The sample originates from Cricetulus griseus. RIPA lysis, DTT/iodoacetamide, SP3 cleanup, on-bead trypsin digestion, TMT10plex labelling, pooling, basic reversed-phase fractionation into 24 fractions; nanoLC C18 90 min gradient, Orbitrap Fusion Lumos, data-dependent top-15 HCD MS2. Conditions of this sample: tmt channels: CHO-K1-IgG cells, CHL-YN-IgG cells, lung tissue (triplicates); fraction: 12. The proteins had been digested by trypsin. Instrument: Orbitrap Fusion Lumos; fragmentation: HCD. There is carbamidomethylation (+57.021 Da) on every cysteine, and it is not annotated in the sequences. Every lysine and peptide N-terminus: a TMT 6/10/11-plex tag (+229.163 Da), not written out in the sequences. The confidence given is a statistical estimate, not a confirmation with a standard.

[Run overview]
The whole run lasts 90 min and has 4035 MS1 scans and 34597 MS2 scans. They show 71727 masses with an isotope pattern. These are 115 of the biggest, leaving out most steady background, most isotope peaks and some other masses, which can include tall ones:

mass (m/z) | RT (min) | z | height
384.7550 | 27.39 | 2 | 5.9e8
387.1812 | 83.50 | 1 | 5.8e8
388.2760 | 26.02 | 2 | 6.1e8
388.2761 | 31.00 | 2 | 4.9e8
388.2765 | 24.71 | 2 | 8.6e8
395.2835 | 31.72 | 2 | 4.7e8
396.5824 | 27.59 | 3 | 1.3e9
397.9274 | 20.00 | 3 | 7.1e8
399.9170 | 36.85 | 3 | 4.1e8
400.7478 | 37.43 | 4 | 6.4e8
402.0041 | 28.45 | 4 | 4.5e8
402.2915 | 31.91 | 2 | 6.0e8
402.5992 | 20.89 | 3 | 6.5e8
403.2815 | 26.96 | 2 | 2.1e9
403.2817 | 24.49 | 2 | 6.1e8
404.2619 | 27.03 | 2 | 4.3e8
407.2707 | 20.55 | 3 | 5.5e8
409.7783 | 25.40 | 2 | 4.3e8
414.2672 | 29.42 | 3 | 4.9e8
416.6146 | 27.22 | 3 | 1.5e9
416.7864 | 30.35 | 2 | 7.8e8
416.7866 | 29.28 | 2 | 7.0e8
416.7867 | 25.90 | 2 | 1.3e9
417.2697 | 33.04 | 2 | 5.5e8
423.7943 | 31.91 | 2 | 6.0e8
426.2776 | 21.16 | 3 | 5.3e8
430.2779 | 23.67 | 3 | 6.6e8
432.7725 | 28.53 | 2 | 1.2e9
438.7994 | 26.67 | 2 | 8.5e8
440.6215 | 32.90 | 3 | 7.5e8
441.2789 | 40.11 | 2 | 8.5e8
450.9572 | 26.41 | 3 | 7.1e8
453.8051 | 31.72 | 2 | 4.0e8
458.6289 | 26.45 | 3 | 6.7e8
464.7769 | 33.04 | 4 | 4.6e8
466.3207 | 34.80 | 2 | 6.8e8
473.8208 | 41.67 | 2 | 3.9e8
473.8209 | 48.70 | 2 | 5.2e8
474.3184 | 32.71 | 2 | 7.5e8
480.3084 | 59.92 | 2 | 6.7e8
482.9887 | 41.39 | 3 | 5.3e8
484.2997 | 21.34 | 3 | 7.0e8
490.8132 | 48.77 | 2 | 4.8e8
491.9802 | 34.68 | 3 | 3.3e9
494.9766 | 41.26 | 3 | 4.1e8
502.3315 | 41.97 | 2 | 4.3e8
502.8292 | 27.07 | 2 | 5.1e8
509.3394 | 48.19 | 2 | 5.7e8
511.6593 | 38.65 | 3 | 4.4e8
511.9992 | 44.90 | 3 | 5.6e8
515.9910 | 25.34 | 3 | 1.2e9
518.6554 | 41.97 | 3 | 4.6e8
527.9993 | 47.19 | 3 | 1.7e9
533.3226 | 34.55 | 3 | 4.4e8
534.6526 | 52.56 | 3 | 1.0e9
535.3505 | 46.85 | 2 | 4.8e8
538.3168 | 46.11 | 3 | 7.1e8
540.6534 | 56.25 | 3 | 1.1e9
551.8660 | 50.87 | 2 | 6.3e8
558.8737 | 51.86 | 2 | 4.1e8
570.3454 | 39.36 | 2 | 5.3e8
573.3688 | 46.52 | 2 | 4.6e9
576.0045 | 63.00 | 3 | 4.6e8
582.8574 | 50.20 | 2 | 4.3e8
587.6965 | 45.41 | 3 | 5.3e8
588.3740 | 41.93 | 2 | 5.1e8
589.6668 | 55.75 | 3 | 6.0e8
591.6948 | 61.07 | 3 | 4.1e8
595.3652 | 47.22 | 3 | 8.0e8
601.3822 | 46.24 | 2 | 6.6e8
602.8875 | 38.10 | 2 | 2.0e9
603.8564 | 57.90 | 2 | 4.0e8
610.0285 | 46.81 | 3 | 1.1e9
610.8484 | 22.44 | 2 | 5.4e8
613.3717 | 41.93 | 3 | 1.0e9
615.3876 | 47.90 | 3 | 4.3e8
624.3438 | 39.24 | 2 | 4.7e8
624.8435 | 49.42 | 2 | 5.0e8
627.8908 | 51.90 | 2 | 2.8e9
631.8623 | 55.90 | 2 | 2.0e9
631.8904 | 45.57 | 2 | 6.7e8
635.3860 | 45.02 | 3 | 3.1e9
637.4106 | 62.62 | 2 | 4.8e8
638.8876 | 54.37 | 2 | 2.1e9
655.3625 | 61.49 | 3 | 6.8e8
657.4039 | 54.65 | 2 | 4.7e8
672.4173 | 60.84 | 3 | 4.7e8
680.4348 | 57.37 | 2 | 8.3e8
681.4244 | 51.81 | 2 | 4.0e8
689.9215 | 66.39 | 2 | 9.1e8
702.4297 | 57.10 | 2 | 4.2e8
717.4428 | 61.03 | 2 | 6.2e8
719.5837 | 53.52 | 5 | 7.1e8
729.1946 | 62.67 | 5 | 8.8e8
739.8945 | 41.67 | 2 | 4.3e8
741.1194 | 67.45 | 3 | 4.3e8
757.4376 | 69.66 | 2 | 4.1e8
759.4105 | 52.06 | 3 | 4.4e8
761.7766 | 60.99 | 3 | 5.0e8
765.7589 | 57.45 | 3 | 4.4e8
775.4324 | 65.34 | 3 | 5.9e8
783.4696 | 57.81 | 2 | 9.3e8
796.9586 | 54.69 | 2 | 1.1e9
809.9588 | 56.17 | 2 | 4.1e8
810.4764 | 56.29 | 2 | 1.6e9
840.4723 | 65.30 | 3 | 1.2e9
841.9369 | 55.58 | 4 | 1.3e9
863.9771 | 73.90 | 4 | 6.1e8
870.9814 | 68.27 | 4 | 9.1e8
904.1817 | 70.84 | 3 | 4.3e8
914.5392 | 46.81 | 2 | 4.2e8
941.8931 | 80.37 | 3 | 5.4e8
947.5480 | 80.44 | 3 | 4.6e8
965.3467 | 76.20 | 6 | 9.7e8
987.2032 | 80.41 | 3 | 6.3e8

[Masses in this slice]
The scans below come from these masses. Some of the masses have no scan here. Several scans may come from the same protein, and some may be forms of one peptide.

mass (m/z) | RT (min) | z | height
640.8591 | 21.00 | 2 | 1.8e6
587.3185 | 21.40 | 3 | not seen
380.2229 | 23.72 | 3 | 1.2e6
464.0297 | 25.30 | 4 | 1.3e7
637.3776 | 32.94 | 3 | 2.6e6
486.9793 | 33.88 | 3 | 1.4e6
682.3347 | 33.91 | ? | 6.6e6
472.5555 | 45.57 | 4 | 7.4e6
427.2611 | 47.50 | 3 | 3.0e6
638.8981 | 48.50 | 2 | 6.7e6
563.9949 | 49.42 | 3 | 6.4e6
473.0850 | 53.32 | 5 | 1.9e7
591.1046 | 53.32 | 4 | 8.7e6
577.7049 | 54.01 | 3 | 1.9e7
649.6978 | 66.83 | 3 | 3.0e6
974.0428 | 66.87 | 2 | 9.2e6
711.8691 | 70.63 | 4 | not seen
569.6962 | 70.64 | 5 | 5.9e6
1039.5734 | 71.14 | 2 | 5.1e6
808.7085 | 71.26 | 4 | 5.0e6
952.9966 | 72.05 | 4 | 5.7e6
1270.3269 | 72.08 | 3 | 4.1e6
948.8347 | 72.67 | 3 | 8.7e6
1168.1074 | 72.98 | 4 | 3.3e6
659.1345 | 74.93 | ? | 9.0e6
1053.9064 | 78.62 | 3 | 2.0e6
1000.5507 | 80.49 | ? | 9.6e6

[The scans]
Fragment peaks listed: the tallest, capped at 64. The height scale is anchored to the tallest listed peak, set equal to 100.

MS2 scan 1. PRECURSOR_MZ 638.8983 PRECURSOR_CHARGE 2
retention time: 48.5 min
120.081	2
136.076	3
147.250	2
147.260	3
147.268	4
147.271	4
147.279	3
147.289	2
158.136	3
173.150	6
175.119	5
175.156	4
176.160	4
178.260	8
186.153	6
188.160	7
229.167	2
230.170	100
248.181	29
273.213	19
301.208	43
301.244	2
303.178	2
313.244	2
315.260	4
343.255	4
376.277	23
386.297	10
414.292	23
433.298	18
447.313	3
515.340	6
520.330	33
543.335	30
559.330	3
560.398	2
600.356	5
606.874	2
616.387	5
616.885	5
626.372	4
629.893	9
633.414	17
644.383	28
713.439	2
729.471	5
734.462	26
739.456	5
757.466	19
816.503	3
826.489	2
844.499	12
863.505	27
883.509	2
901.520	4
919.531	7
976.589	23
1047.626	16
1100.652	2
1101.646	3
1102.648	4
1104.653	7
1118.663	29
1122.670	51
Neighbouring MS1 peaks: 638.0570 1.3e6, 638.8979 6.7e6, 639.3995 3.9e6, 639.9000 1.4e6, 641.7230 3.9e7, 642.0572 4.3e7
Matched peaks: {"230.170": "cleaved tag", "301.208": "b1", "520.330": "y3", "543.335": "b3", "644.383": "b4", "863.505": "y6", "734.462": "y5", "976.589": "y7", "414.292": "b2", "376.277": "y1", "273.213": "a1", "757.466": "b5", "433.298": "y2", "633.414": "y4", "844.499": "b6", "386.297": "a2", "629.893": "parent-H2O++", "515.340": "a3", "616.387": "y4-NH3", "729.471": "a5", "739.456": "b5-H2O", "626.372": "b4-H2O", "901.520": "b7", "816.503": "a6", "883.509": "b7-H2O", "826.489": "b6-H2O"}
Best match: AIETLSGK 0.99
Source protein: Insulin-like growth factor 2 mRNA-binding protein 2 (Igf2bp2, A0A9J7FV91)

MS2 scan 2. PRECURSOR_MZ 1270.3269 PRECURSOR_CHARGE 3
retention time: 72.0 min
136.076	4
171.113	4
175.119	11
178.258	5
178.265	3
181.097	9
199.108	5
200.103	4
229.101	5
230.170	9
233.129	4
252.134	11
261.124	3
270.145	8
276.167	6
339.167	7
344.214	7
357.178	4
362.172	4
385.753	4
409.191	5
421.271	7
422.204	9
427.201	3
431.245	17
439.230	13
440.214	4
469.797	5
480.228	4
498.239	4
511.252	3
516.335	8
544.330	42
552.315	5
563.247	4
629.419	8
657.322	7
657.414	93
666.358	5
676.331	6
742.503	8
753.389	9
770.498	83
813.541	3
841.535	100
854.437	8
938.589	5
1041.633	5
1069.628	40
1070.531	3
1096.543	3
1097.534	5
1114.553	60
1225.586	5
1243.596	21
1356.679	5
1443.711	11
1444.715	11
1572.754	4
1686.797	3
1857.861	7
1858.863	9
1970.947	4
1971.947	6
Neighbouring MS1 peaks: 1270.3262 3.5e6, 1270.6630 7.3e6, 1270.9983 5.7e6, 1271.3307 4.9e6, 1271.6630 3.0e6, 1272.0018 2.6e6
Matched peaks: {"841.535": "b6", "657.414": "b4", "770.498": "b5", "1114.553": "y9", "544.330": "b3", "1069.628": "b8", "1243.596": "y10", "431.245": "b2", "439.230": "y3", "1444.715": "y12 13C", "1443.711": "y12", "252.134": "int(PTA-H2O)", "175.119": "y1", "1858.863": "y16 13C", "230.170": "cleaved tag", "753.389": "y6", "422.204": "y3-NH3", "181.097": "int(PT-H2O)", "854.437": "y7", "742.503": "a5", "270.145": "int(PTA)", "629.419": "a4", "516.335": "a3", "1857.861": "y16", "344.214": "b1", "676.331": "int(PYTSNI)", "276.167": "y2", "1971.947": "y17 13C", "1225.586": "y10-H2O", "938.589": "b7", "1041.633": "a8", "199.108": "int(PT)", "666.358": "y5", "1356.679": "y11", "1097.534": "y9-NH3", "552.315": "y4", "229.101": "int(PM)", "357.178": "int(PTAS)", "498.239": "int(PMPTA)", "200.103": "int(AQ)", "1970.947": "y17", "563.247": "int(PYTSN)", "136.076": "imm(Y)", "362.172": "int(PYT)", "1572.754": "y13", "171.113": "int(LG)", "233.129": "int(PY-CO)", "813.541": "a6", "427.201": "int(PMPT)", "1096.543": "y9-H2O", "1686.797": "y14", "261.124": "int(PY)"}
Best match: NSLLIAPMPTASTAQILGNNESIEPYTSNIYTR 0.99
Source protein: Ribonucleoside-diphosphate reductase (Rrm1, G3I3B7)

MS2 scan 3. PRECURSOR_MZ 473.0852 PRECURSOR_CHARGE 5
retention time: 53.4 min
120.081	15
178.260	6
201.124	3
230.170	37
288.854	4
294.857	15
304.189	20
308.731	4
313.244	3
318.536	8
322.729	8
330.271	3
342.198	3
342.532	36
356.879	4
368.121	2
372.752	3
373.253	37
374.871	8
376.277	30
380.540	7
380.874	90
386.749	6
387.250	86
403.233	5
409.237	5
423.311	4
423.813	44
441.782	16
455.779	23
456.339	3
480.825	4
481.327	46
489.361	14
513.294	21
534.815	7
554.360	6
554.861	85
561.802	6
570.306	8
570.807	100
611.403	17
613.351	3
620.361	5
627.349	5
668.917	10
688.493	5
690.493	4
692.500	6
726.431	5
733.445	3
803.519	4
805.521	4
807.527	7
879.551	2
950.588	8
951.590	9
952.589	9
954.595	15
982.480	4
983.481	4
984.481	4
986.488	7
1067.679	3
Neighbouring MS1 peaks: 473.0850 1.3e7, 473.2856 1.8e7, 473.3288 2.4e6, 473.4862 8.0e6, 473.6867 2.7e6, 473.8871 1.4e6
Matched peaks: {"570.807": "b6++", "380.874": "b6+++", "387.250": "b3++", "554.861": "y5++", "481.327": "y4++", "423.813": "y3++", "230.170": "cleaved tag", "342.532": "b5+++", "376.277": "y1", "455.779": "b4++", "513.294": "b5++", "304.189": "b4+++", "611.403": "y6++", "120.081": "imm(F)", "489.361": "y2", "668.917": "y7++", "322.729": "b2++", "561.802": "b6-H2O++", "726.431": "y8++", "620.361": "int(FDK)", "627.349": "b7++", "733.445": "int(IFDK)", "368.121": "int(HDD)"}
Best match: GKEHDDIFDKLK 0.99
Source protein: Dynamin-like GTPase OPA1, mitochondrial (Opa1, A0A9J7FY79)

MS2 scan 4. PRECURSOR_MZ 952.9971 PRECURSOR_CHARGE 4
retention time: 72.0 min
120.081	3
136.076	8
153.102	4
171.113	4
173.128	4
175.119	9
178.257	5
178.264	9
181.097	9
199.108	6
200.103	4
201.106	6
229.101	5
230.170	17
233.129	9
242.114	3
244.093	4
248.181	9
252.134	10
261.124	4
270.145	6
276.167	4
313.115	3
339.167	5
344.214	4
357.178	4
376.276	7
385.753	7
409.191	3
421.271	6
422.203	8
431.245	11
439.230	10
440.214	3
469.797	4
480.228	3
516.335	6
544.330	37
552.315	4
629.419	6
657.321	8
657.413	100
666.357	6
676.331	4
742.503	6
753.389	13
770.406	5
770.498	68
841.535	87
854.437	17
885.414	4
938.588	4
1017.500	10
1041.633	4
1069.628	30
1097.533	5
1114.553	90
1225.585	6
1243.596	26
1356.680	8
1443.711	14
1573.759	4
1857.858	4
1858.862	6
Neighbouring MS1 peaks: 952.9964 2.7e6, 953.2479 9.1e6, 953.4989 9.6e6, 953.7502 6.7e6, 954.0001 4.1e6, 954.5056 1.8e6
The same neutral mass as scan 2, at another charge and at about the same time. Recurring here: scan 2's y5, y6, y7, y9, y10, y11, y12 and y16.
Matched peaks: {"657.413": "b4", "1114.553": "y9", "841.535": "b6", "770.498": "b5", "544.330": "b3", "1069.628": "b8", "1243.596": "y10", "854.437": "y7", "230.170": "cleaved tag", "1443.711": "y12", "753.389": "y6", "431.245": "b2", "252.134": "int(PTA-H2O)", "439.230": "y3", "1017.500": "y8", "175.119": "y1", "233.129": "int(PY-CO)", "181.097": "int(PT-H2O)", "136.076": "imm(Y)", "1356.680": "y11", "422.203": "y3-NH3", "1225.585": "y10-H2O", "1858.862": "y16 13C", "270.145": "int(PTA)", "629.419": "a4", "666.357": "y5", "199.108": "int(PT)", "742.503": "a5", "201.106": "int(PM-CO)", "516.335": "a3", "1097.533": "y9-NH3", "229.101": "int(PM)", "261.124": "int(PY)", "276.167": "y2", "344.214": "b1", "552.315": "y4", "1857.858": "y16", "1041.633": "a8", "171.113": "int(LG)", "938.588": "b7", "200.103": "int(AQ)", "357.178": "int(PTAS)", "244.093": "int(NE)", "676.331": "int(PYTSNI)"}
Best match: NSLLIAPMPTASTAQILGNNESIEPYTSNIYTR 0.99
Source protein: Ribonucleoside-diphosphate reductase (Rrm1, G3I3B7)

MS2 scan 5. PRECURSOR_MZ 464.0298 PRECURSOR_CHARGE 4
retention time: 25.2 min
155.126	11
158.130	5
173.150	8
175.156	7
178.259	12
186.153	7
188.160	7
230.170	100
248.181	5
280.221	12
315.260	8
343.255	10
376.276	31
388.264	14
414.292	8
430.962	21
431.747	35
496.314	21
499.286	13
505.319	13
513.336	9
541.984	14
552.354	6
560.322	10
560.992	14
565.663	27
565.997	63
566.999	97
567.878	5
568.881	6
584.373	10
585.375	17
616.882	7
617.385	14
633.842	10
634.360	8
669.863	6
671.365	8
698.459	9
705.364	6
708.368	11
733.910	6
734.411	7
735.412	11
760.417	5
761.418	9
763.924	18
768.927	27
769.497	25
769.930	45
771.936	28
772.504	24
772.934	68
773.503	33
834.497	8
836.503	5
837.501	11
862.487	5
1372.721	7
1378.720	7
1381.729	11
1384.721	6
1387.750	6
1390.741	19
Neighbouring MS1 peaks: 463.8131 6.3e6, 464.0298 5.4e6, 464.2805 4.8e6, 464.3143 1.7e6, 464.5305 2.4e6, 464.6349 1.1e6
Matched peaks: {"230.170": "cleaved tag", "431.747": "b3++", "376.276": "y1", "496.314": "y4++", "505.319": "y2", "633.842": "y6++", "634.360": "y3", "834.497": "a3", "862.487": "b3"}
Best match: KCDKEEK 0.90
Source protein: Charged multivesicular body protein 1B2 (LOC100755586, A0A8C2LI48)

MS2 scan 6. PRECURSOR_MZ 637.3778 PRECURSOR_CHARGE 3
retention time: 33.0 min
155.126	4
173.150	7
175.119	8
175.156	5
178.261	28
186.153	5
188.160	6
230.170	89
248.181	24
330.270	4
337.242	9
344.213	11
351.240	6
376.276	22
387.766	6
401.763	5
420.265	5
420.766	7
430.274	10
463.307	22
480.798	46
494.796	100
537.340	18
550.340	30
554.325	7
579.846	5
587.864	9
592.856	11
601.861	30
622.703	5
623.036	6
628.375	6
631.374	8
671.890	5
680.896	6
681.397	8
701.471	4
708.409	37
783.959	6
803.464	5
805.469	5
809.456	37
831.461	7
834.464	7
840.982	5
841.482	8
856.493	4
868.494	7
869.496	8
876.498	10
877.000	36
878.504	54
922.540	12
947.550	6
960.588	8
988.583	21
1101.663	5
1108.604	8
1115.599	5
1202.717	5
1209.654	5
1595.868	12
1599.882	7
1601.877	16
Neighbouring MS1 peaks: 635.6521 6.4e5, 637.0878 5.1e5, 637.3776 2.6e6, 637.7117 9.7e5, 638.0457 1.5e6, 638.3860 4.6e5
Matched peaks: {"494.796": "b5++", "230.170": "cleaved tag", "809.456": "y6", "708.409": "y5", "550.340": "y3", "601.861": "b7++", "376.276": "y1", "463.307": "y2", "988.583": "b5", "922.540": "y7", "344.213": "b1", "592.856": "b7-H2O++", "430.274": "b4++", "681.397": "b9++ 13C", "960.588": "a5", "1108.604": "y9", "631.374": "parent-H2O+++", "680.896": "b9++", "351.240": "b2++", "628.375": "b8-H2O++", "783.959": "y11++", "671.890": "b9-H2O++", "1101.663": "b6", "401.763": "b3++", "1209.654": "y10", "1202.717": "b7", "701.471": "b2"}
Best match: NKTGEITASSSK 0.99
Source protein: Nuclear protein localization protein 4 homolog (H671_7g18341, A0A061I0F3)

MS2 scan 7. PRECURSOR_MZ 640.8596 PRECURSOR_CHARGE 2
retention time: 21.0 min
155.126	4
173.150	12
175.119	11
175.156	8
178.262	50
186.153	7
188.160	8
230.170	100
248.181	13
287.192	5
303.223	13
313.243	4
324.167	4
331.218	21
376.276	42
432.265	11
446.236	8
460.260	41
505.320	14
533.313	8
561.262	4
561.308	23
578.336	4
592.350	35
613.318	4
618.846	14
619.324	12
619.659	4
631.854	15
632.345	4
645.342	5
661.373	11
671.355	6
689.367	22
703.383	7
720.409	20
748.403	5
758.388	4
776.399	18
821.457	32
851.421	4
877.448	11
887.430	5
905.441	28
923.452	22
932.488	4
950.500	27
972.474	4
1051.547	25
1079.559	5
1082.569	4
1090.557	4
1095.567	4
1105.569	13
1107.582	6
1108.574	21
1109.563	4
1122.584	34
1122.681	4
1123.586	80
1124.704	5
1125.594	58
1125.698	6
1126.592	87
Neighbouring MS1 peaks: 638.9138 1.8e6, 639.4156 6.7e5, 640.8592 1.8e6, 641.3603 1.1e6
Matched peaks: {"230.170": "cleaved tag", "376.276": "y1", "460.260": "b2", "592.350": "y3", "821.457": "y5", "905.441": "b6", "950.500": "y6", "561.308": "b3", "689.367": "b4", "331.218": "b1", "720.409": "y4", "776.399": "b5", "631.854": "parent-H2O++", "505.320": "y2", "303.223": "a1", "661.373": "a4", "432.265": "a2", "877.448": "a6", "533.313": "a3", "703.383": "y4-NH3", "671.355": "b4-H2O", "748.403": "a5", "887.430": "b6-H2O", "932.488": "y6-H2O", "632.345": "parent-NH3++", "758.388": "b5-H2O"}
Best match: TETQSEK 0.99
Source protein: Rho guanine nucleotide exchange factor 5 isoform X2 (Arhgef5, A0A9J7EX80)

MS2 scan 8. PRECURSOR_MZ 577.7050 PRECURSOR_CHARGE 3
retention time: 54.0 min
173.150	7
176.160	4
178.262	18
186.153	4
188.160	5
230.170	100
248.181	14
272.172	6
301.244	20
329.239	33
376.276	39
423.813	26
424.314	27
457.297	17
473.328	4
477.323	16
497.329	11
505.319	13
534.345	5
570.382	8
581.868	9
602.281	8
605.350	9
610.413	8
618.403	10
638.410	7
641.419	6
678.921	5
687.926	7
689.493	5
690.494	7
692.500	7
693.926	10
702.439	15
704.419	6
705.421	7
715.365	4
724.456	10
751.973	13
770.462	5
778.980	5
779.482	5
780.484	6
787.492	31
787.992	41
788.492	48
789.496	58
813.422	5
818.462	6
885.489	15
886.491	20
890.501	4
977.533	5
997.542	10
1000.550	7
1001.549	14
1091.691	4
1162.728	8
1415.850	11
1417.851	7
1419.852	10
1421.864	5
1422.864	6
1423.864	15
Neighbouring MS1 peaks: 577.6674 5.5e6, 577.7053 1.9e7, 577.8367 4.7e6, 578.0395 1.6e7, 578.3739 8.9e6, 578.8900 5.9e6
Matched peaks: {"230.170": "cleaved tag", "376.276": "y1", "329.239": "b1", "424.314": "y3++ 13C", "423.813": "y3++", "301.244": "a1", "457.297": "b2", "885.489": "b6", "570.382": "b3", "641.419": "b4", "770.462": "b5"}
Best match: VQLAEDLKK 0.99
Source protein: Dynamin-like GTPase OPA1, mitochondrial (Opa1, A0A9J7FY79)
Probable second peptide in the scan: VFEVNASHLEK, charge 3, m/z 577.67; its peaks: y2 505.319, b3 605.350, y3 618.403, b4 704.419, b5 818.462

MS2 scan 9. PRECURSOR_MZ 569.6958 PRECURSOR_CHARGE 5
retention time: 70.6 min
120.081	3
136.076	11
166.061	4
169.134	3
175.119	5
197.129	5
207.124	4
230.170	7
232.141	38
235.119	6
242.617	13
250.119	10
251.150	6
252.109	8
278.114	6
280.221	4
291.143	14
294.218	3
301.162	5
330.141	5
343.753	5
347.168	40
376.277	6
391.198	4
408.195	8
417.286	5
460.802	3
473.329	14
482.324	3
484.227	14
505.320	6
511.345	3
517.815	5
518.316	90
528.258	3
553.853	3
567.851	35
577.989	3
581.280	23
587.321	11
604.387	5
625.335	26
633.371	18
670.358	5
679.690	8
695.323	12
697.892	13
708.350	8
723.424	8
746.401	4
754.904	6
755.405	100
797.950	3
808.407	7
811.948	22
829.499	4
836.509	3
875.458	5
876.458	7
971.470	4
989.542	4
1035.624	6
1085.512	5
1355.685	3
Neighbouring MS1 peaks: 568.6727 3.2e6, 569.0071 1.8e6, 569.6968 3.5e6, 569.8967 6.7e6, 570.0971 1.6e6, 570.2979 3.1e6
Matched peaks: {"755.405": "b9++", "518.316": "b5++", "347.168": "y3", "232.141": "y2", "567.851": "b6++", "625.335": "b12+++", "581.280": "y5", "811.948": "b10++", "633.371": "b7++", "291.143": "y5++", "484.227": "y4", "697.892": "b8++", "242.617": "y4++", "695.323": "y6", "587.321": "b11+++", "136.076": "imm(Y)", "250.119": "int(NY-CO)", "679.690": "b13+++", "252.109": "int(HN)", "408.195": "y10+++", "230.170": "cleaved tag", "808.407": "y7", "235.119": "int(PH)", "251.150": "int(LH)", "278.114": "int(NY)", "1035.624": "b5", "330.141": "y3-NH3", "417.286": "b3++", "1085.512": "y9", "175.119": "y1", "343.753": "b2++", "971.470": "y8", "746.401": "b9-H2O++", "391.198": "int(NYI)", "207.124": "int(PH-CO)", "294.218": "b1++", "120.081": "imm(F)", "528.258": "int(LHNY)", "460.802": "b4++"}
Best match: KVFSDVMEDLHNYINPHN[Deamidated]GR 0.99
Source protein: Ribonucleoside-diphosphate reductase (Rrm1, G3I3B7)

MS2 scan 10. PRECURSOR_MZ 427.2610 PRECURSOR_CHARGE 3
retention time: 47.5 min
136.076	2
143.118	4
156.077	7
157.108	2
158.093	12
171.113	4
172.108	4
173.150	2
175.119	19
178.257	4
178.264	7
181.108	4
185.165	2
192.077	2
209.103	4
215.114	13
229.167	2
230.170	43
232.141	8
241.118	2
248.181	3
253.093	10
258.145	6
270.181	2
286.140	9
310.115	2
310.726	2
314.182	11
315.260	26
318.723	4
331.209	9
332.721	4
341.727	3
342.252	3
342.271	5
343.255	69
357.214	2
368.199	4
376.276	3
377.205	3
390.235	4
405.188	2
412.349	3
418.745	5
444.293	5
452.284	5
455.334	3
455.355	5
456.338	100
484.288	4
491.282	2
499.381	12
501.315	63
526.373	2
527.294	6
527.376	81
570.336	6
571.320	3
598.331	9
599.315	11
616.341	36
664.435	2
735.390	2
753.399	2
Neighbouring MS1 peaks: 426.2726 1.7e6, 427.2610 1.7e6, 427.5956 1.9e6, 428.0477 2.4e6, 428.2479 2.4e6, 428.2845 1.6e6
Matched peaks: {"456.338": "b2", "527.376": "b3", "343.255": "b1", "501.315": "y5", "230.170": "cleaved tag", "616.341": "y6", "315.260": "a1", "175.119": "y1", "215.114": "y2-NH3", "499.381": "a3", "158.093": "y1-NH3", "599.315": "y6-NH3", "314.182": "y3-NH3", "253.093": "int(HN[Deamidated])", "286.140": "int(N[Deamidated]GL)", "331.209": "y3", "232.141": "y2", "444.293": "y4", "418.745": "b6++", "181.108": "int(AH-CO)", "332.721": "b4++", "484.288": "y5-NH3", "143.118": "int(GL-CO)", "171.113": "int(GL)", "390.235": "b5++", "209.103": "int(AH)", "377.205": "y7++", "270.181": "int(GLV)", "753.399": "y7", "664.435": "b4", "310.115": "int(HN[Deamidated]G)", "157.108": "y1-H2O"}
Best match: ILAHN[Deamidated]GLVGR 0.99
Source protein: Insulin-like growth factor 2 mRNA-binding protein 2 (Igf2bp2, A0A9J7FV91)

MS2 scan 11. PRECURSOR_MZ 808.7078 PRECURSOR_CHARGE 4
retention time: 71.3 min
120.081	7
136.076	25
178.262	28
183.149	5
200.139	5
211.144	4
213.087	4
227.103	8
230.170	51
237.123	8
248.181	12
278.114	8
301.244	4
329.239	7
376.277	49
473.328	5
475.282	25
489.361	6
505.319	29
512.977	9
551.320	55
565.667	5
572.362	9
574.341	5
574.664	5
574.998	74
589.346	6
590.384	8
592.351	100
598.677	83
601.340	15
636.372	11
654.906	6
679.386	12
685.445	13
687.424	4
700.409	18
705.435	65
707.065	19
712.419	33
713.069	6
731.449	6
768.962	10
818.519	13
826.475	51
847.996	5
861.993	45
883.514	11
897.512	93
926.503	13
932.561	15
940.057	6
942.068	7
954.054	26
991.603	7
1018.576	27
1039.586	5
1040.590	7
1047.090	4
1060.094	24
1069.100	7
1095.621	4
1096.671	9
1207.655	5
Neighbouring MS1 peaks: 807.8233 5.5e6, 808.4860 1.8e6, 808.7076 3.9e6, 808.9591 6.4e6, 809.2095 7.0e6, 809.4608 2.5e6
Matched peaks: {"592.351": "y3", "897.512": "b13++", "598.677": "b13+++", "574.998": "b12+++", "705.435": "y4", "551.320": "b11+++", "826.475": "b11++", "230.170": "cleaved tag", "376.277": "y1", "861.993": "b12++", "712.419": "b9++", "505.319": "y2", "1018.576": "b15++", "954.054": "b14++", "136.076": "imm(Y)", "475.282": "b9+++", "1060.094": "b16-H2O++", "932.561": "y6", "818.519": "y5", "685.445": "b5", "679.386": "b15+++", "636.372": "b14+++", "768.962": "b10++", "572.362": "b4", "512.977": "b10+++", "590.384": "b7++", "278.114": "int(YN)", "329.239": "b1", "1069.100": "b16++", "654.906": "b8++", "713.069": "b16+++", "1207.655": "b18++", "574.341": "y3-H2O", "687.424": "y4-H2O", "301.244": "a1", "1095.621": "y7"}
Best match: VSVGIHKEDIDAAIETYNLLSEK 0.99
Source protein: Ribonucleoside-diphosphate reductase (Rrm1, G3I3B7)
Probable second peptide in the scan: IEEVPELPLVVEDKVEGYKK, charge 4, m/z 808.23; its peaks: b3 601.340, b4 700.409, b6 926.503, b7 1039.586

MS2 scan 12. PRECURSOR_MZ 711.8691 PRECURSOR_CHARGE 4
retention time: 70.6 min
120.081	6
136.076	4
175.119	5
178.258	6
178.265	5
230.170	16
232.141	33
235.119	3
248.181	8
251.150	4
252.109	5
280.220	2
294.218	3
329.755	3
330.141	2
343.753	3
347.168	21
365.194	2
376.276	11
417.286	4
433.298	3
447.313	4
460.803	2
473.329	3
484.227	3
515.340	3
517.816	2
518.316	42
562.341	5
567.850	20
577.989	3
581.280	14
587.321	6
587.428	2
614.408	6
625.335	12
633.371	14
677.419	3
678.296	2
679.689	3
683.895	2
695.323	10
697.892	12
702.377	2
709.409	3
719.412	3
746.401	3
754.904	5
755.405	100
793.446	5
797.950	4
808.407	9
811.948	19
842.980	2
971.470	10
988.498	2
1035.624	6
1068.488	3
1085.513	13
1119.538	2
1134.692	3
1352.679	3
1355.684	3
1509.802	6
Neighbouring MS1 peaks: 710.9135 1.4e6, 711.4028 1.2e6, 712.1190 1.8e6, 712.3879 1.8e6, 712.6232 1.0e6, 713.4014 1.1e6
The same neutral mass as scan 9, at another charge and at about the same time. The peaks in common include that scan's y2, y3, y4, y5, y6, y7, y8 and y9.
Matched peaks: {"755.405": "b9++", "518.316": "b5++", "232.141": "y2", "347.168": "y3", "567.850": "b6++", "811.948": "b10++", "230.170": "cleaved tag", "633.371": "b7++", "581.280": "y5", "1085.513": "y9", "625.335": "b12+++", "697.892": "b8++", "971.470": "y8", "695.323": "y6", "808.407": "y7", "1509.802": "b9", "587.321": "b11+++", "120.081": "imm(F)", "1035.624": "b5", "252.109": "int(HN)", "175.119": "y1", "251.150": "int(LH)", "417.286": "b3++", "136.076": "imm(Y)", "484.227": "y4", "235.119": "int(PH)", "1068.488": "y9-NH3", "746.401": "b9-H2O++", "294.218": "b1++", "343.753": "b2++", "1134.692": "b6", "679.689": "b13+++", "330.141": "y3-NH3", "678.296": "y6-NH3", "365.194": "int(LHN)", "460.803": "b4++", "587.428": "b1"}
Best match: KVFSDVMEDLHNYINPHN[Deamidated]GR 0.99
Source protein: Ribonucleoside-diphosphate reductase (Rrm1, G3I3B7)

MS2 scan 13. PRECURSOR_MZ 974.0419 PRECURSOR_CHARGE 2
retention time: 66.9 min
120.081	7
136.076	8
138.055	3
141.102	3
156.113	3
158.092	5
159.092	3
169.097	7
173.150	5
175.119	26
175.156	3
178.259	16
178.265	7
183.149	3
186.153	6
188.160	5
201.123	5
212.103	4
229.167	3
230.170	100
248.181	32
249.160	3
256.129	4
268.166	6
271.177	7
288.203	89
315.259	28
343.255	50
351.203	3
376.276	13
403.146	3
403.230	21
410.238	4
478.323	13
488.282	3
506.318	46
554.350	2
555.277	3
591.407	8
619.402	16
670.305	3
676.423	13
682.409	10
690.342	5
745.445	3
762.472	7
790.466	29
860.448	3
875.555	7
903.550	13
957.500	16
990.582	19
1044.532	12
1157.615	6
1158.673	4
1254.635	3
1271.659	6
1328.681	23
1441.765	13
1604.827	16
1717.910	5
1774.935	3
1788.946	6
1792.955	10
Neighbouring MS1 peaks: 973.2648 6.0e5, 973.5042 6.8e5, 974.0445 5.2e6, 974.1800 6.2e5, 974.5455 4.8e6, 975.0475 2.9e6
Matched peaks: {"230.170": "cleaved tag", "288.203": "y2", "343.255": "b1", "506.318": "b2", "790.466": "b5", "315.259": "a1", "175.119": "y1", "1328.681": "y13", "403.230": "y3", "990.582": "b7", "619.402": "b3", "1604.827": "y15", "957.500": "y9", "1441.765": "y14", "903.550": "b6", "676.423": "b4", "478.323": "a2", "1044.532": "y10", "136.076": "imm(Y)", "591.407": "a3", "271.177": "y2-NH3", "169.097": "int(PA)", "875.555": "a6", "762.472": "a5", "1271.659": "y12", "268.166": "int(PAV)", "1157.615": "y11", "690.342": "y6", "158.092": "y1-NH3", "201.123": "int(LS)", "1158.673": "b9", "256.129": "int(SPA)", "1254.635": "y12-NH3", "141.102": "int(PA-CO)", "403.146": "int(TADD)", "860.448": "y8", "555.277": "int(PAVTAD)"}
Best match: LYIGNLSPAVTADDLR 0.99
Source protein: Insulin-like growth factor 2 mRNA-binding protein 2 (Igf2bp2, A0A9J7FV91)

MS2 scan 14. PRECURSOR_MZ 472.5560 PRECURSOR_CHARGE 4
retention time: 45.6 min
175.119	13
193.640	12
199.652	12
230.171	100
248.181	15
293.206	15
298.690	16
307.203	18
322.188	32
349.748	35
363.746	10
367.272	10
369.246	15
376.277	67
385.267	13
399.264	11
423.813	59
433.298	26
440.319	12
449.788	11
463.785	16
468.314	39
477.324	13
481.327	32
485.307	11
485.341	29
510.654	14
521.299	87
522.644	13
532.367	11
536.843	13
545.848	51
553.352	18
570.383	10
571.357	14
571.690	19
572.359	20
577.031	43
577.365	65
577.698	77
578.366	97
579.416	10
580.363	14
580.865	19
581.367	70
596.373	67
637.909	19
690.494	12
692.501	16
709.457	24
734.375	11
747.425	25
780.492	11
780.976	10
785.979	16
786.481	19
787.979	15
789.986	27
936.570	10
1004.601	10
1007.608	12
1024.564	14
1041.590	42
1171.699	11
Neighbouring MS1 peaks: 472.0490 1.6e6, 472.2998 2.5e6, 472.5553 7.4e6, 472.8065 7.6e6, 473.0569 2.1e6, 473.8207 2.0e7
Relative to scan 8, this peptide measures about 156.10 Da heavier. Recurring here: that scan's y1 and y3++. Shifted by that mass: scan 8's b1 to 485.341 (b2 here), b6 to 1041.590 (b7 here).
Matched peaks: {"230.171": "cleaved tag", "521.299": "b7++", "581.367": "y6++", "596.373": "b3-NH3", "376.277": "y1", "423.813": "y3++", "545.848": "y5++", "1041.590": "b7", "468.314": "b2-NH3", "481.327": "y4++", "485.341": "b2", "709.457": "b4-NH3", "572.359": "y6-H2O++", "637.909": "y7++", "307.203": "b3++", "463.785": "b6++", "298.690": "b3-NH3++", "1024.564": "b7-NH3", "536.843": "y5-H2O++", "193.640": "b1++", "399.264": "b5++", "780.492": "b5-NH3", "363.746": "b4++", "367.272": "y2++"}
Best match: RVQLAEDLKK 0.99
Source protein: Dynamin-like GTPase OPA1, mitochondrial (Opa1, A0A9J7FY79)

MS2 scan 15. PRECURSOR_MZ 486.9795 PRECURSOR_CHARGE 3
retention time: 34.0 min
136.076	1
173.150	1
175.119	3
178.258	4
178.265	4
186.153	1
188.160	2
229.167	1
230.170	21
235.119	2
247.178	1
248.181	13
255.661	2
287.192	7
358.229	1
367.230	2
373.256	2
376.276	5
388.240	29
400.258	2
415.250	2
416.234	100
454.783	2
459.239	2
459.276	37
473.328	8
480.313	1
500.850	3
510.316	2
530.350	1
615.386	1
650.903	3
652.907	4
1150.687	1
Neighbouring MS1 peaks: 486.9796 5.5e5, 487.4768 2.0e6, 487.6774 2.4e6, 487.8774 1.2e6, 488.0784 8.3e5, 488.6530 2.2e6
Matched peaks: {"230.170": "cleaved tag", "473.328": "y2", "376.276": "y1", "500.850": "y5++", "459.239": "b2"}
Best match: NDGLKPK 0.90
Source protein: Activity-dependent neuroprotector homeobox protein (Adnp, G3HEU6)

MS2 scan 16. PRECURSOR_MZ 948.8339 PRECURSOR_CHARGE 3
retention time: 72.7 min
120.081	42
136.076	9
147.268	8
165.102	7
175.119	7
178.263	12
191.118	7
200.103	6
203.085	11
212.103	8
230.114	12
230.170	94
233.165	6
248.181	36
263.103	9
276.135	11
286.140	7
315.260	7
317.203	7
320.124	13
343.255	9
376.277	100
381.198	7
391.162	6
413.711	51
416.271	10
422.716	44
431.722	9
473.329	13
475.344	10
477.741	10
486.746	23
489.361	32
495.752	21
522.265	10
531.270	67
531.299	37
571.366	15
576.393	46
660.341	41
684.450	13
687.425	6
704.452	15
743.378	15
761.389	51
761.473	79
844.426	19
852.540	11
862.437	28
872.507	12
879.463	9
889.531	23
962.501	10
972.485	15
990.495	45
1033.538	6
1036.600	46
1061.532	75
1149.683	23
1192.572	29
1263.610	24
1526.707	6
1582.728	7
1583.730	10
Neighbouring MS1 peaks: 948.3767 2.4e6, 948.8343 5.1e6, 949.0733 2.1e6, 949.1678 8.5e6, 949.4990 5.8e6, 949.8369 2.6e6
Matched peaks: {"376.277": "y1", "230.170": "cleaved tag", "761.473": "y5", "1061.532": "b8", "761.389": "b5", "576.393": "y3", "1036.600": "y7", "990.495": "b7", "120.081": "imm(F)", "660.341": "b4", "531.299": "b3", "489.361": "y2", "1192.572": "b9", "862.437": "b6", "1263.610": "b10", "889.531": "y6", "1149.683": "y8", "844.426": "b6-H2O", "972.485": "b7-H2O", "704.452": "y4", "743.378": "b5-H2O", "320.124": "int(FDG)", "872.507": "y6-NH3", "230.114": "int(TQ)", "276.135": "int(FQ)", "203.085": "int(AM)", "962.501": "a7", "1583.730": "b13 13C", "416.271": "b2", "263.103": "int(FD)", "212.103": "int(TQ-H2O)", "1582.728": "b13", "317.203": "b1", "286.140": "int(DGI)", "391.162": "int(AFDG)", "200.103": "int(QA)", "687.425": "y4-NH3", "1033.538": "a8"}
Best match: SVDETTQAMAFDGIIFQGQSLK 0.99
Source protein: Splicing factor U2AF subunit (U2af2, A0A8C2QCT9)

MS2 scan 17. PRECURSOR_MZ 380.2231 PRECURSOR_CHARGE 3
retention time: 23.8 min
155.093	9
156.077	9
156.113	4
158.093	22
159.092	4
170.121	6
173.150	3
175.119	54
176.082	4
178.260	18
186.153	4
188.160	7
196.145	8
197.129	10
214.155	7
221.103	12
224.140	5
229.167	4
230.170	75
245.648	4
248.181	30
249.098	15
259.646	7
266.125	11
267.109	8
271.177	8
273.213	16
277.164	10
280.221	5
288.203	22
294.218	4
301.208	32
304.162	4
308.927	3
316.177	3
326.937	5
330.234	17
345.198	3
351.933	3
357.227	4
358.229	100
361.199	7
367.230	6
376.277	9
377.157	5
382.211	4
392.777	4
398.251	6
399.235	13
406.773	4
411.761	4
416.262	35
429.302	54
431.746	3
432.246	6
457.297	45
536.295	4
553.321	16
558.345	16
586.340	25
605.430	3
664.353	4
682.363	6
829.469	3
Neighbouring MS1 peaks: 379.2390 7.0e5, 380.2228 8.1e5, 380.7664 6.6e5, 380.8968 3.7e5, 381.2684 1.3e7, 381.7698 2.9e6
Matched peaks: {"358.229": "b2", "230.170": "cleaved tag", "175.119": "y1", "429.302": "a3", "457.297": "b3", "416.262": "y3", "301.208": "b1", "586.340": "b4", "288.203": "y2", "158.093": "y1-NH3", "330.234": "a2", "558.345": "a4", "553.321": "y4", "273.213": "a1", "249.098": "int(EH-H2O)", "399.235": "y3-NH3", "266.125": "int(HQ)", "277.164": "y4++", "271.177": "y2-NH3", "267.109": "int(EH)", "682.363": "y5", "398.251": "y3-H2O", "382.211": "y6-H2O++", "664.353": "y5-H2O", "536.295": "y4-NH3"}
Best match: AGVEHQLR 0.99
Source protein: non-specific serine/threonine protein kinase (Aurka, A0A8C2MAH7)

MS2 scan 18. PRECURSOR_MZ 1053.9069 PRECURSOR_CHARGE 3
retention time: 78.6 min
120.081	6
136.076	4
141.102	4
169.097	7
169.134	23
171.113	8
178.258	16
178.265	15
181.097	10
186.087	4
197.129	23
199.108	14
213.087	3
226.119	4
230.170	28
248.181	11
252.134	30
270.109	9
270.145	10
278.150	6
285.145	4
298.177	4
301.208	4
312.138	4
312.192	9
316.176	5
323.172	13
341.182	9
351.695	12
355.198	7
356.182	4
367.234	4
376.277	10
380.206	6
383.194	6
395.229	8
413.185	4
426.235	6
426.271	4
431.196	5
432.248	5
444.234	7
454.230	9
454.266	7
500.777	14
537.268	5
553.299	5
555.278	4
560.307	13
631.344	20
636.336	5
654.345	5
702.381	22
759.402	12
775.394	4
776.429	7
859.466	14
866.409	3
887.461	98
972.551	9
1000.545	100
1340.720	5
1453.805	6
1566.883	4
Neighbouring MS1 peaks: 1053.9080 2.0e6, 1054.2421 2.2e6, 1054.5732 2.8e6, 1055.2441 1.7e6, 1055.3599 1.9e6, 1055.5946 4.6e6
Matched peaks: {"1000.545": "b8", "887.461": "b7", "252.134": "int(PAT-H2O)", "230.170": "cleaved tag", "197.129": "y2-H2O", "702.381": "b5", "631.344": "b4", "859.466": "a7", "199.108": "int(PT)", "560.307": "b3", "759.402": "b6", "181.097": "int(PT-H2O)", "270.145": "int(PAT)", "972.551": "a8", "454.230": "int(PDGLA)", "341.182": "int(PATA)", "312.192": "y3", "270.109": "int(PDG)", "395.229": "y4-H2O", "171.113": "int(GL)", "169.097": "int(PA)", "454.266": "int(PATAL)", "383.194": "int(PDGL)", "1453.805": "b13", "553.299": "int(PDGLAV)", "431.196": "int(PTMT)", "1340.720": "b12", "432.248": "b2", "301.208": "b1", "1566.883": "b14", "141.102": "int(PA-CO)", "186.087": "int(GQ)", "298.177": "int(VTP)", "213.087": "int(PD)"}
Best match: AMQAAGQIPATALLPTMTPDGLAVTPTPVP 0.90
Source protein: Splicing factor U2AF subunit (U2af2, A0A8C2QCT9)

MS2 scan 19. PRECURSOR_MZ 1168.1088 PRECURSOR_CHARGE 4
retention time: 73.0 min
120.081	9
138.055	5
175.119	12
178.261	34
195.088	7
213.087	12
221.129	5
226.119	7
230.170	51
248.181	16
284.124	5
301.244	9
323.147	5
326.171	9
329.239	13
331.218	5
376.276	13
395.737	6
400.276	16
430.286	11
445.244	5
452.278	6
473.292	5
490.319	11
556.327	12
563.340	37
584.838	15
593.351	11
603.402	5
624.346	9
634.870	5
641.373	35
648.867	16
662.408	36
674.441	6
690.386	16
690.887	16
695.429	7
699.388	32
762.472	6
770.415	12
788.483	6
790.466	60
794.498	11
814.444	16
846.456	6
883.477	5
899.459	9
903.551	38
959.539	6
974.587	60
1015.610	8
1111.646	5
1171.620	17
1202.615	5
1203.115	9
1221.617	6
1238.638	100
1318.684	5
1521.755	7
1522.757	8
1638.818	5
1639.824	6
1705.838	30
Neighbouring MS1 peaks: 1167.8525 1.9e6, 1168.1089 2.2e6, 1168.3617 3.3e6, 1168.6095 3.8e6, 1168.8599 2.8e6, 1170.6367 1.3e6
Matched peaks: {"1238.638": "y10", "790.466": "b5", "974.587": "b7", "230.170": "cleaved tag", "903.551": "b6", "563.340": "b3", "662.408": "b4", "641.373": "y5", "699.388": "b11++", "1705.838": "y15", "814.444": "b13-H2O++", "648.867": "b10++", "400.276": "b2", "690.887": "b11-H2O++ 13C", "690.386": "b11-H2O++", "584.838": "b9++", "329.239": "b1", "556.327": "b8++", "213.087": "int(PD)", "770.415": "y6", "175.119": "y1", "301.244": "a1", "1203.115": "y19++ 13C", "326.171": "int(PDL)", "120.081": "imm(F)", "899.459": "y7", "624.346": "y5-NH3", "1522.757": "y13 13C", "1521.755": "y13", "226.119": "int(PQ)", "195.088": "int(HG)", "1221.617": "y10-NH3", "762.472": "a5", "323.147": "int(HGQ)", "1202.615": "y19++", "473.292": "int(KD)", "284.124": "int(PAD)", "883.477": "int(PEKDPS)", "1111.646": "b8"}
Best match: VAYVQLAHGQTFTFPDLFPEKDPSPADPLEEEPQLQR at M+1 0.99
Source protein: Large ribosomal subunit protein uL23m (Mrpl23, G3I4X1)

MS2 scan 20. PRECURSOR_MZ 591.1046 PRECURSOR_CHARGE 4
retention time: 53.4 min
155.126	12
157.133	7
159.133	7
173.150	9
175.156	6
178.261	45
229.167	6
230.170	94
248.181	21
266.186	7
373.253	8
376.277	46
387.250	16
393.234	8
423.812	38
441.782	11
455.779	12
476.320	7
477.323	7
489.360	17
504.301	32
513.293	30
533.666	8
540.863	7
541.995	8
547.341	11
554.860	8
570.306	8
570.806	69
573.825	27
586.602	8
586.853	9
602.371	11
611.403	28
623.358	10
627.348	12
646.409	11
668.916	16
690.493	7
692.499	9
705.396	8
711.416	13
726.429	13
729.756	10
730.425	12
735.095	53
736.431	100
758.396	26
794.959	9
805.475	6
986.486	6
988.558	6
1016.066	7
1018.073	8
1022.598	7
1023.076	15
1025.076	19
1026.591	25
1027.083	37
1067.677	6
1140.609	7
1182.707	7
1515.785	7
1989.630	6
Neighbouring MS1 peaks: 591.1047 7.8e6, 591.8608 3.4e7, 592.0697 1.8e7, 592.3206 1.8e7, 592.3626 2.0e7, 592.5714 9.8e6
Same neutral mass as scan 3, at another charge and at about the same time. The peaks in common include scan 3's b7++, y1, y2, y3++, y5++, y6++, y7++ and y8++.
Matched peaks: {"230.170": "cleaved tag", "570.806": "b6++", "376.277": "y1", "423.812": "y3++", "513.293": "b5++", "611.403": "y6++", "758.396": "b9++", "489.360": "y2", "668.916": "y7++", "387.250": "b3++", "726.429": "y8++", "455.779": "b4++", "627.348": "b7++", "586.853": "parent-NH3++++", "794.959": "y9++", "554.860": "y5++", "586.602": "parent-H2O++++", "1515.785": "b9", "1140.609": "b6"}
Best match: GKEHDDIFDKLK 0.99
Source protein: Dynamin-like GTPase OPA1, mitochondrial (Opa1, A0A9J7FY79)

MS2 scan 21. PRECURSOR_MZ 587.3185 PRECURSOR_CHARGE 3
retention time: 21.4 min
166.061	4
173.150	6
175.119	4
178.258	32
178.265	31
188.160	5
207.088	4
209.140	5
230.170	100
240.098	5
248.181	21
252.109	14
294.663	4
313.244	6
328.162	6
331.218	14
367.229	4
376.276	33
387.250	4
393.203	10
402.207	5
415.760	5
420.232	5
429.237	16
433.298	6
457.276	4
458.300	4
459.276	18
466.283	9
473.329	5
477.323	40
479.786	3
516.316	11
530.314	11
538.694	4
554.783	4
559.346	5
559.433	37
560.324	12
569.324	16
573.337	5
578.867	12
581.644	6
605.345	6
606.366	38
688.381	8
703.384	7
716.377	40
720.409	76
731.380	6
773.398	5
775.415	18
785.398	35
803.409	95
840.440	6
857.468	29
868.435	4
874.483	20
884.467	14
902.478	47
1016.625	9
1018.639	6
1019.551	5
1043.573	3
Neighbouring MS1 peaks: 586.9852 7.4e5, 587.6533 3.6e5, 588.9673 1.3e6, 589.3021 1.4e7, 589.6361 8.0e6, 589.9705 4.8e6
Matched peaks: {"230.170": "cleaved tag", "803.409": "b5", "720.409": "y4", "902.478": "b6", "477.323": "y2", "716.377": "b4", "606.366": "y3", "785.398": "b5-H2O", "376.276": "y1", "857.468": "y5", "874.483": "a6", "459.276": "b2", "775.415": "a5", "429.237": "y5++", "331.218": "b1", "252.109": "int(HN)", "884.467": "b6-H2O", "560.324": "a3", "688.381": "a4", "703.384": "y4-NH3", "840.440": "y5-NH3", "420.232": "y5-H2O++", "1043.573": "y7"}
Best match: TQEQSVHNETK at M+1 0.99
Source protein: Dynamin-like GTPase OPA1, mitochondrial (Opa1, A0A9J7FY79)

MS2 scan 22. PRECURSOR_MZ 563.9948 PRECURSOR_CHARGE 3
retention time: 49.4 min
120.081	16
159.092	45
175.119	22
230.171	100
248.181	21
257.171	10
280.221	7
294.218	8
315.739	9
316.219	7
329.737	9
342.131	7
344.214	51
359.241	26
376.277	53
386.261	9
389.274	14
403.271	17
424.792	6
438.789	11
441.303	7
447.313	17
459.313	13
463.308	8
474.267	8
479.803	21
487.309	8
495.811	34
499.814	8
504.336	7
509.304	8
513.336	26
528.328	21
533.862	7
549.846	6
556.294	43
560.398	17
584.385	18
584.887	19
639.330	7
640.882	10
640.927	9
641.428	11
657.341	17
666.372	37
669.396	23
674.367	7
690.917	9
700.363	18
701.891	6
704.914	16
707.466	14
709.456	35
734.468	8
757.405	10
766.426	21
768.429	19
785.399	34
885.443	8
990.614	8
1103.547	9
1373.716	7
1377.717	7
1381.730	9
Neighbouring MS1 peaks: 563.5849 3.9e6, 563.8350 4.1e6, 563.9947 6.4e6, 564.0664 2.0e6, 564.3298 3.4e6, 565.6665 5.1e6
Matched peaks: {"230.171": "cleaved tag", "666.372": "b8++", "495.811": "b5++", "359.241": "y3", "175.119": "y1", "700.363": "y6", "403.271": "b3++", "120.081": "imm(F)", "438.789": "b4++", "329.737": "b2++", "1103.547": "y10", "990.614": "b5", "474.267": "y4", "294.218": "b1++", "885.443": "y8", "342.131": "int(PED)", "701.891": "b9++"}
Best match: KAFANPEDALR 0.99
Source protein: Prostaglandin E synthase (Ptges, A0A9J7JWD0)
Probable second peptide in the scan: NPDTQWITKPVHK, charge 4, m/z 563.59; its peaks: y1 376.277, y2 513.336, b3 556.294, b4 657.341, y4 709.456, b5 785.399

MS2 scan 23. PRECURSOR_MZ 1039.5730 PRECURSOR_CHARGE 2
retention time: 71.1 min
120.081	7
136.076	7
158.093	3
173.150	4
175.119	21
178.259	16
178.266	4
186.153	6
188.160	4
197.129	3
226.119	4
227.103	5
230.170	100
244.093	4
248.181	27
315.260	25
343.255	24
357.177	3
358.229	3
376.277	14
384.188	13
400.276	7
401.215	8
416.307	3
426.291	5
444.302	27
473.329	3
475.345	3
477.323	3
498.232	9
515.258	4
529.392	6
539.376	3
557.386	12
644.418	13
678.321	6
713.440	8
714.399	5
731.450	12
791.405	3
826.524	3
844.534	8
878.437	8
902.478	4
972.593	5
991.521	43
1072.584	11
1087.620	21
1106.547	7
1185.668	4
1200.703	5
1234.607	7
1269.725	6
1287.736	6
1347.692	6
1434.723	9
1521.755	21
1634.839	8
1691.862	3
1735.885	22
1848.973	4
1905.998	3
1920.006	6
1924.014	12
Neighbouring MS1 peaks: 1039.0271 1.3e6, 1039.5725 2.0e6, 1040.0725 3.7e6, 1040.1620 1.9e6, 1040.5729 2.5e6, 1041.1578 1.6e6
Matched peaks: {"230.170": "cleaved tag", "991.521": "y8", "444.302": "b2", "315.260": "a1", "343.255": "b1", "1735.885": "y15", "1521.755": "y13", "1087.620": "b8", "175.119": "y1", "384.188": "y3-NH3", "644.418": "b4", "731.450": "b5", "557.386": "b3", "1434.723": "y12", "498.232": "y4-NH3", "401.215": "y3", "1634.839": "y14", "713.440": "b5-H2O", "844.534": "b6", "878.437": "y7", "136.076": "imm(Y)", "1234.607": "y10", "1106.547": "y9", "1269.725": "b10-H2O", "1287.736": "b10", "1347.692": "y11", "529.392": "a3", "678.321": "y5", "426.291": "b2-H2O", "227.103": "int(PE)", "1200.703": "b9", "972.593": "b7", "244.093": "int(QD)", "515.258": "y4", "791.405": "y6", "416.307": "a2", "158.093": "y1-NH3", "826.524": "b6-H2O", "357.177": "int(LQD)", "539.376": "b3-H2O"}
Best match: ITISSLQDLSIYNPER 0.99
Source protein: Insulin-like growth factor 2 mRNA-binding protein 2 (Igf2bp2, A0A9J7FV91)

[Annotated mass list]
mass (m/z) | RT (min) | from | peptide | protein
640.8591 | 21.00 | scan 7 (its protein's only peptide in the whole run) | TETQSEK | Arhgef5 (rests on one peptide)
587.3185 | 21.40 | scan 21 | TQEQSVHNETK at M+1 | Opa1
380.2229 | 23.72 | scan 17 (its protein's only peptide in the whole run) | AGVEHQLR | Aurka (rests on one peptide)
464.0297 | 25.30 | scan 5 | KCDKEEK | Charged multivesicular body protein 1B2 (A0A8C2LI48)
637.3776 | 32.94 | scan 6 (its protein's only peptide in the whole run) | NKTGEITASSSK | Nuclear protein localization protein 4 homolog (A0A061I0F3) (rests on one peptide)
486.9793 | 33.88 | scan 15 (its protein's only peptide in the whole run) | NDGLKPK | Adnp (rests on one peptide)
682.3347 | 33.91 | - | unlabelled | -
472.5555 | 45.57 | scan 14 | RVQLAEDLKK | Opa1
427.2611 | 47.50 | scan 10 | ILAHN[Deamidated]GLVGR | Igf2bp2
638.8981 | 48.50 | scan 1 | AIETLSGK | Igf2bp2
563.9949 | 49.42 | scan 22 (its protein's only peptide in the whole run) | KAFANPEDALR | Ptges (rests on one peptide)
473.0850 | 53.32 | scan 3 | GKEHDDIFDKLK | Opa1
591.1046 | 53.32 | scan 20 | GKEHDDIFDKLK | Opa1
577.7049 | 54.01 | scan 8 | VQLAEDLKK | Opa1
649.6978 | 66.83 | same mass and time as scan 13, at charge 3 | LYIGNLSPAVTADDLR | Igf2bp2
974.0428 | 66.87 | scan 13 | LYIGNLSPAVTADDLR | Igf2bp2
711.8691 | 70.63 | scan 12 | KVFSDVMEDLHNYINPHN[Deamidated]GR | Rrm1
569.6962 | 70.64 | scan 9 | KVFSDVMEDLHNYINPHN[Deamidated]GR | Rrm1
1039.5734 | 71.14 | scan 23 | ITISSLQDLSIYNPER | Igf2bp2
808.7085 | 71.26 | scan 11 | VSVGIHKEDIDAAIETYNLLSEK | Rrm1
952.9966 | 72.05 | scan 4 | NSLLIAPMPTASTAQILGNNESIEPYTSNIYTR | Rrm1
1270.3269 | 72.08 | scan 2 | NSLLIAPMPTASTAQILGNNESIEPYTSNIYTR | Rrm1
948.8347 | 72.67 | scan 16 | SVDETTQAMAFDGIIFQGQSLK | U2af2
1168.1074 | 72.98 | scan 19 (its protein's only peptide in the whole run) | VAYVQLAHGQTFTFPDLFPEKDPSPADPLEEEPQLQR at M+1 | Mrpl23 (rests on one peptide)
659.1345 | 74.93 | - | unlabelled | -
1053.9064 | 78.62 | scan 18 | AMQAAGQIPATALLPTMTPDGLAVTPTPVP | U2af2
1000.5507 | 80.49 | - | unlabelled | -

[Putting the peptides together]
- Scans 1, 10, 13 and 23: 4 peptides of Insulin-like growth factor 2 mRNA-binding protein 2 (Igf2bp2, A0A9J7FV91). These scans cover residues 5-20, 54-61, 278-287 and 307-322 of its 620 residues.
- Scans 2, 4, 9, 11 and 12: 3 peptides of Ribonucleoside-diphosphate reductase (Rrm1, G3I3B7). These scans cover residues 92-111, 174-196 and 595-627 of its 792 residues.
- Scans 3, 8, 14, 20 and 21: 4 peptides of Dynamin-like GTPase OPA1, mitochondrial (Opa1, A0A9J7FY79). These scans cover residues 821-832, 913-923 and 1063-1072 of its 1091 residues.
- Scans 16 and 18: 2 peptides of Splicing factor U2AF subunit (U2af2, A0A8C2QCT9). These scans cover residues 109-138 and 204-225 of its 475 residues.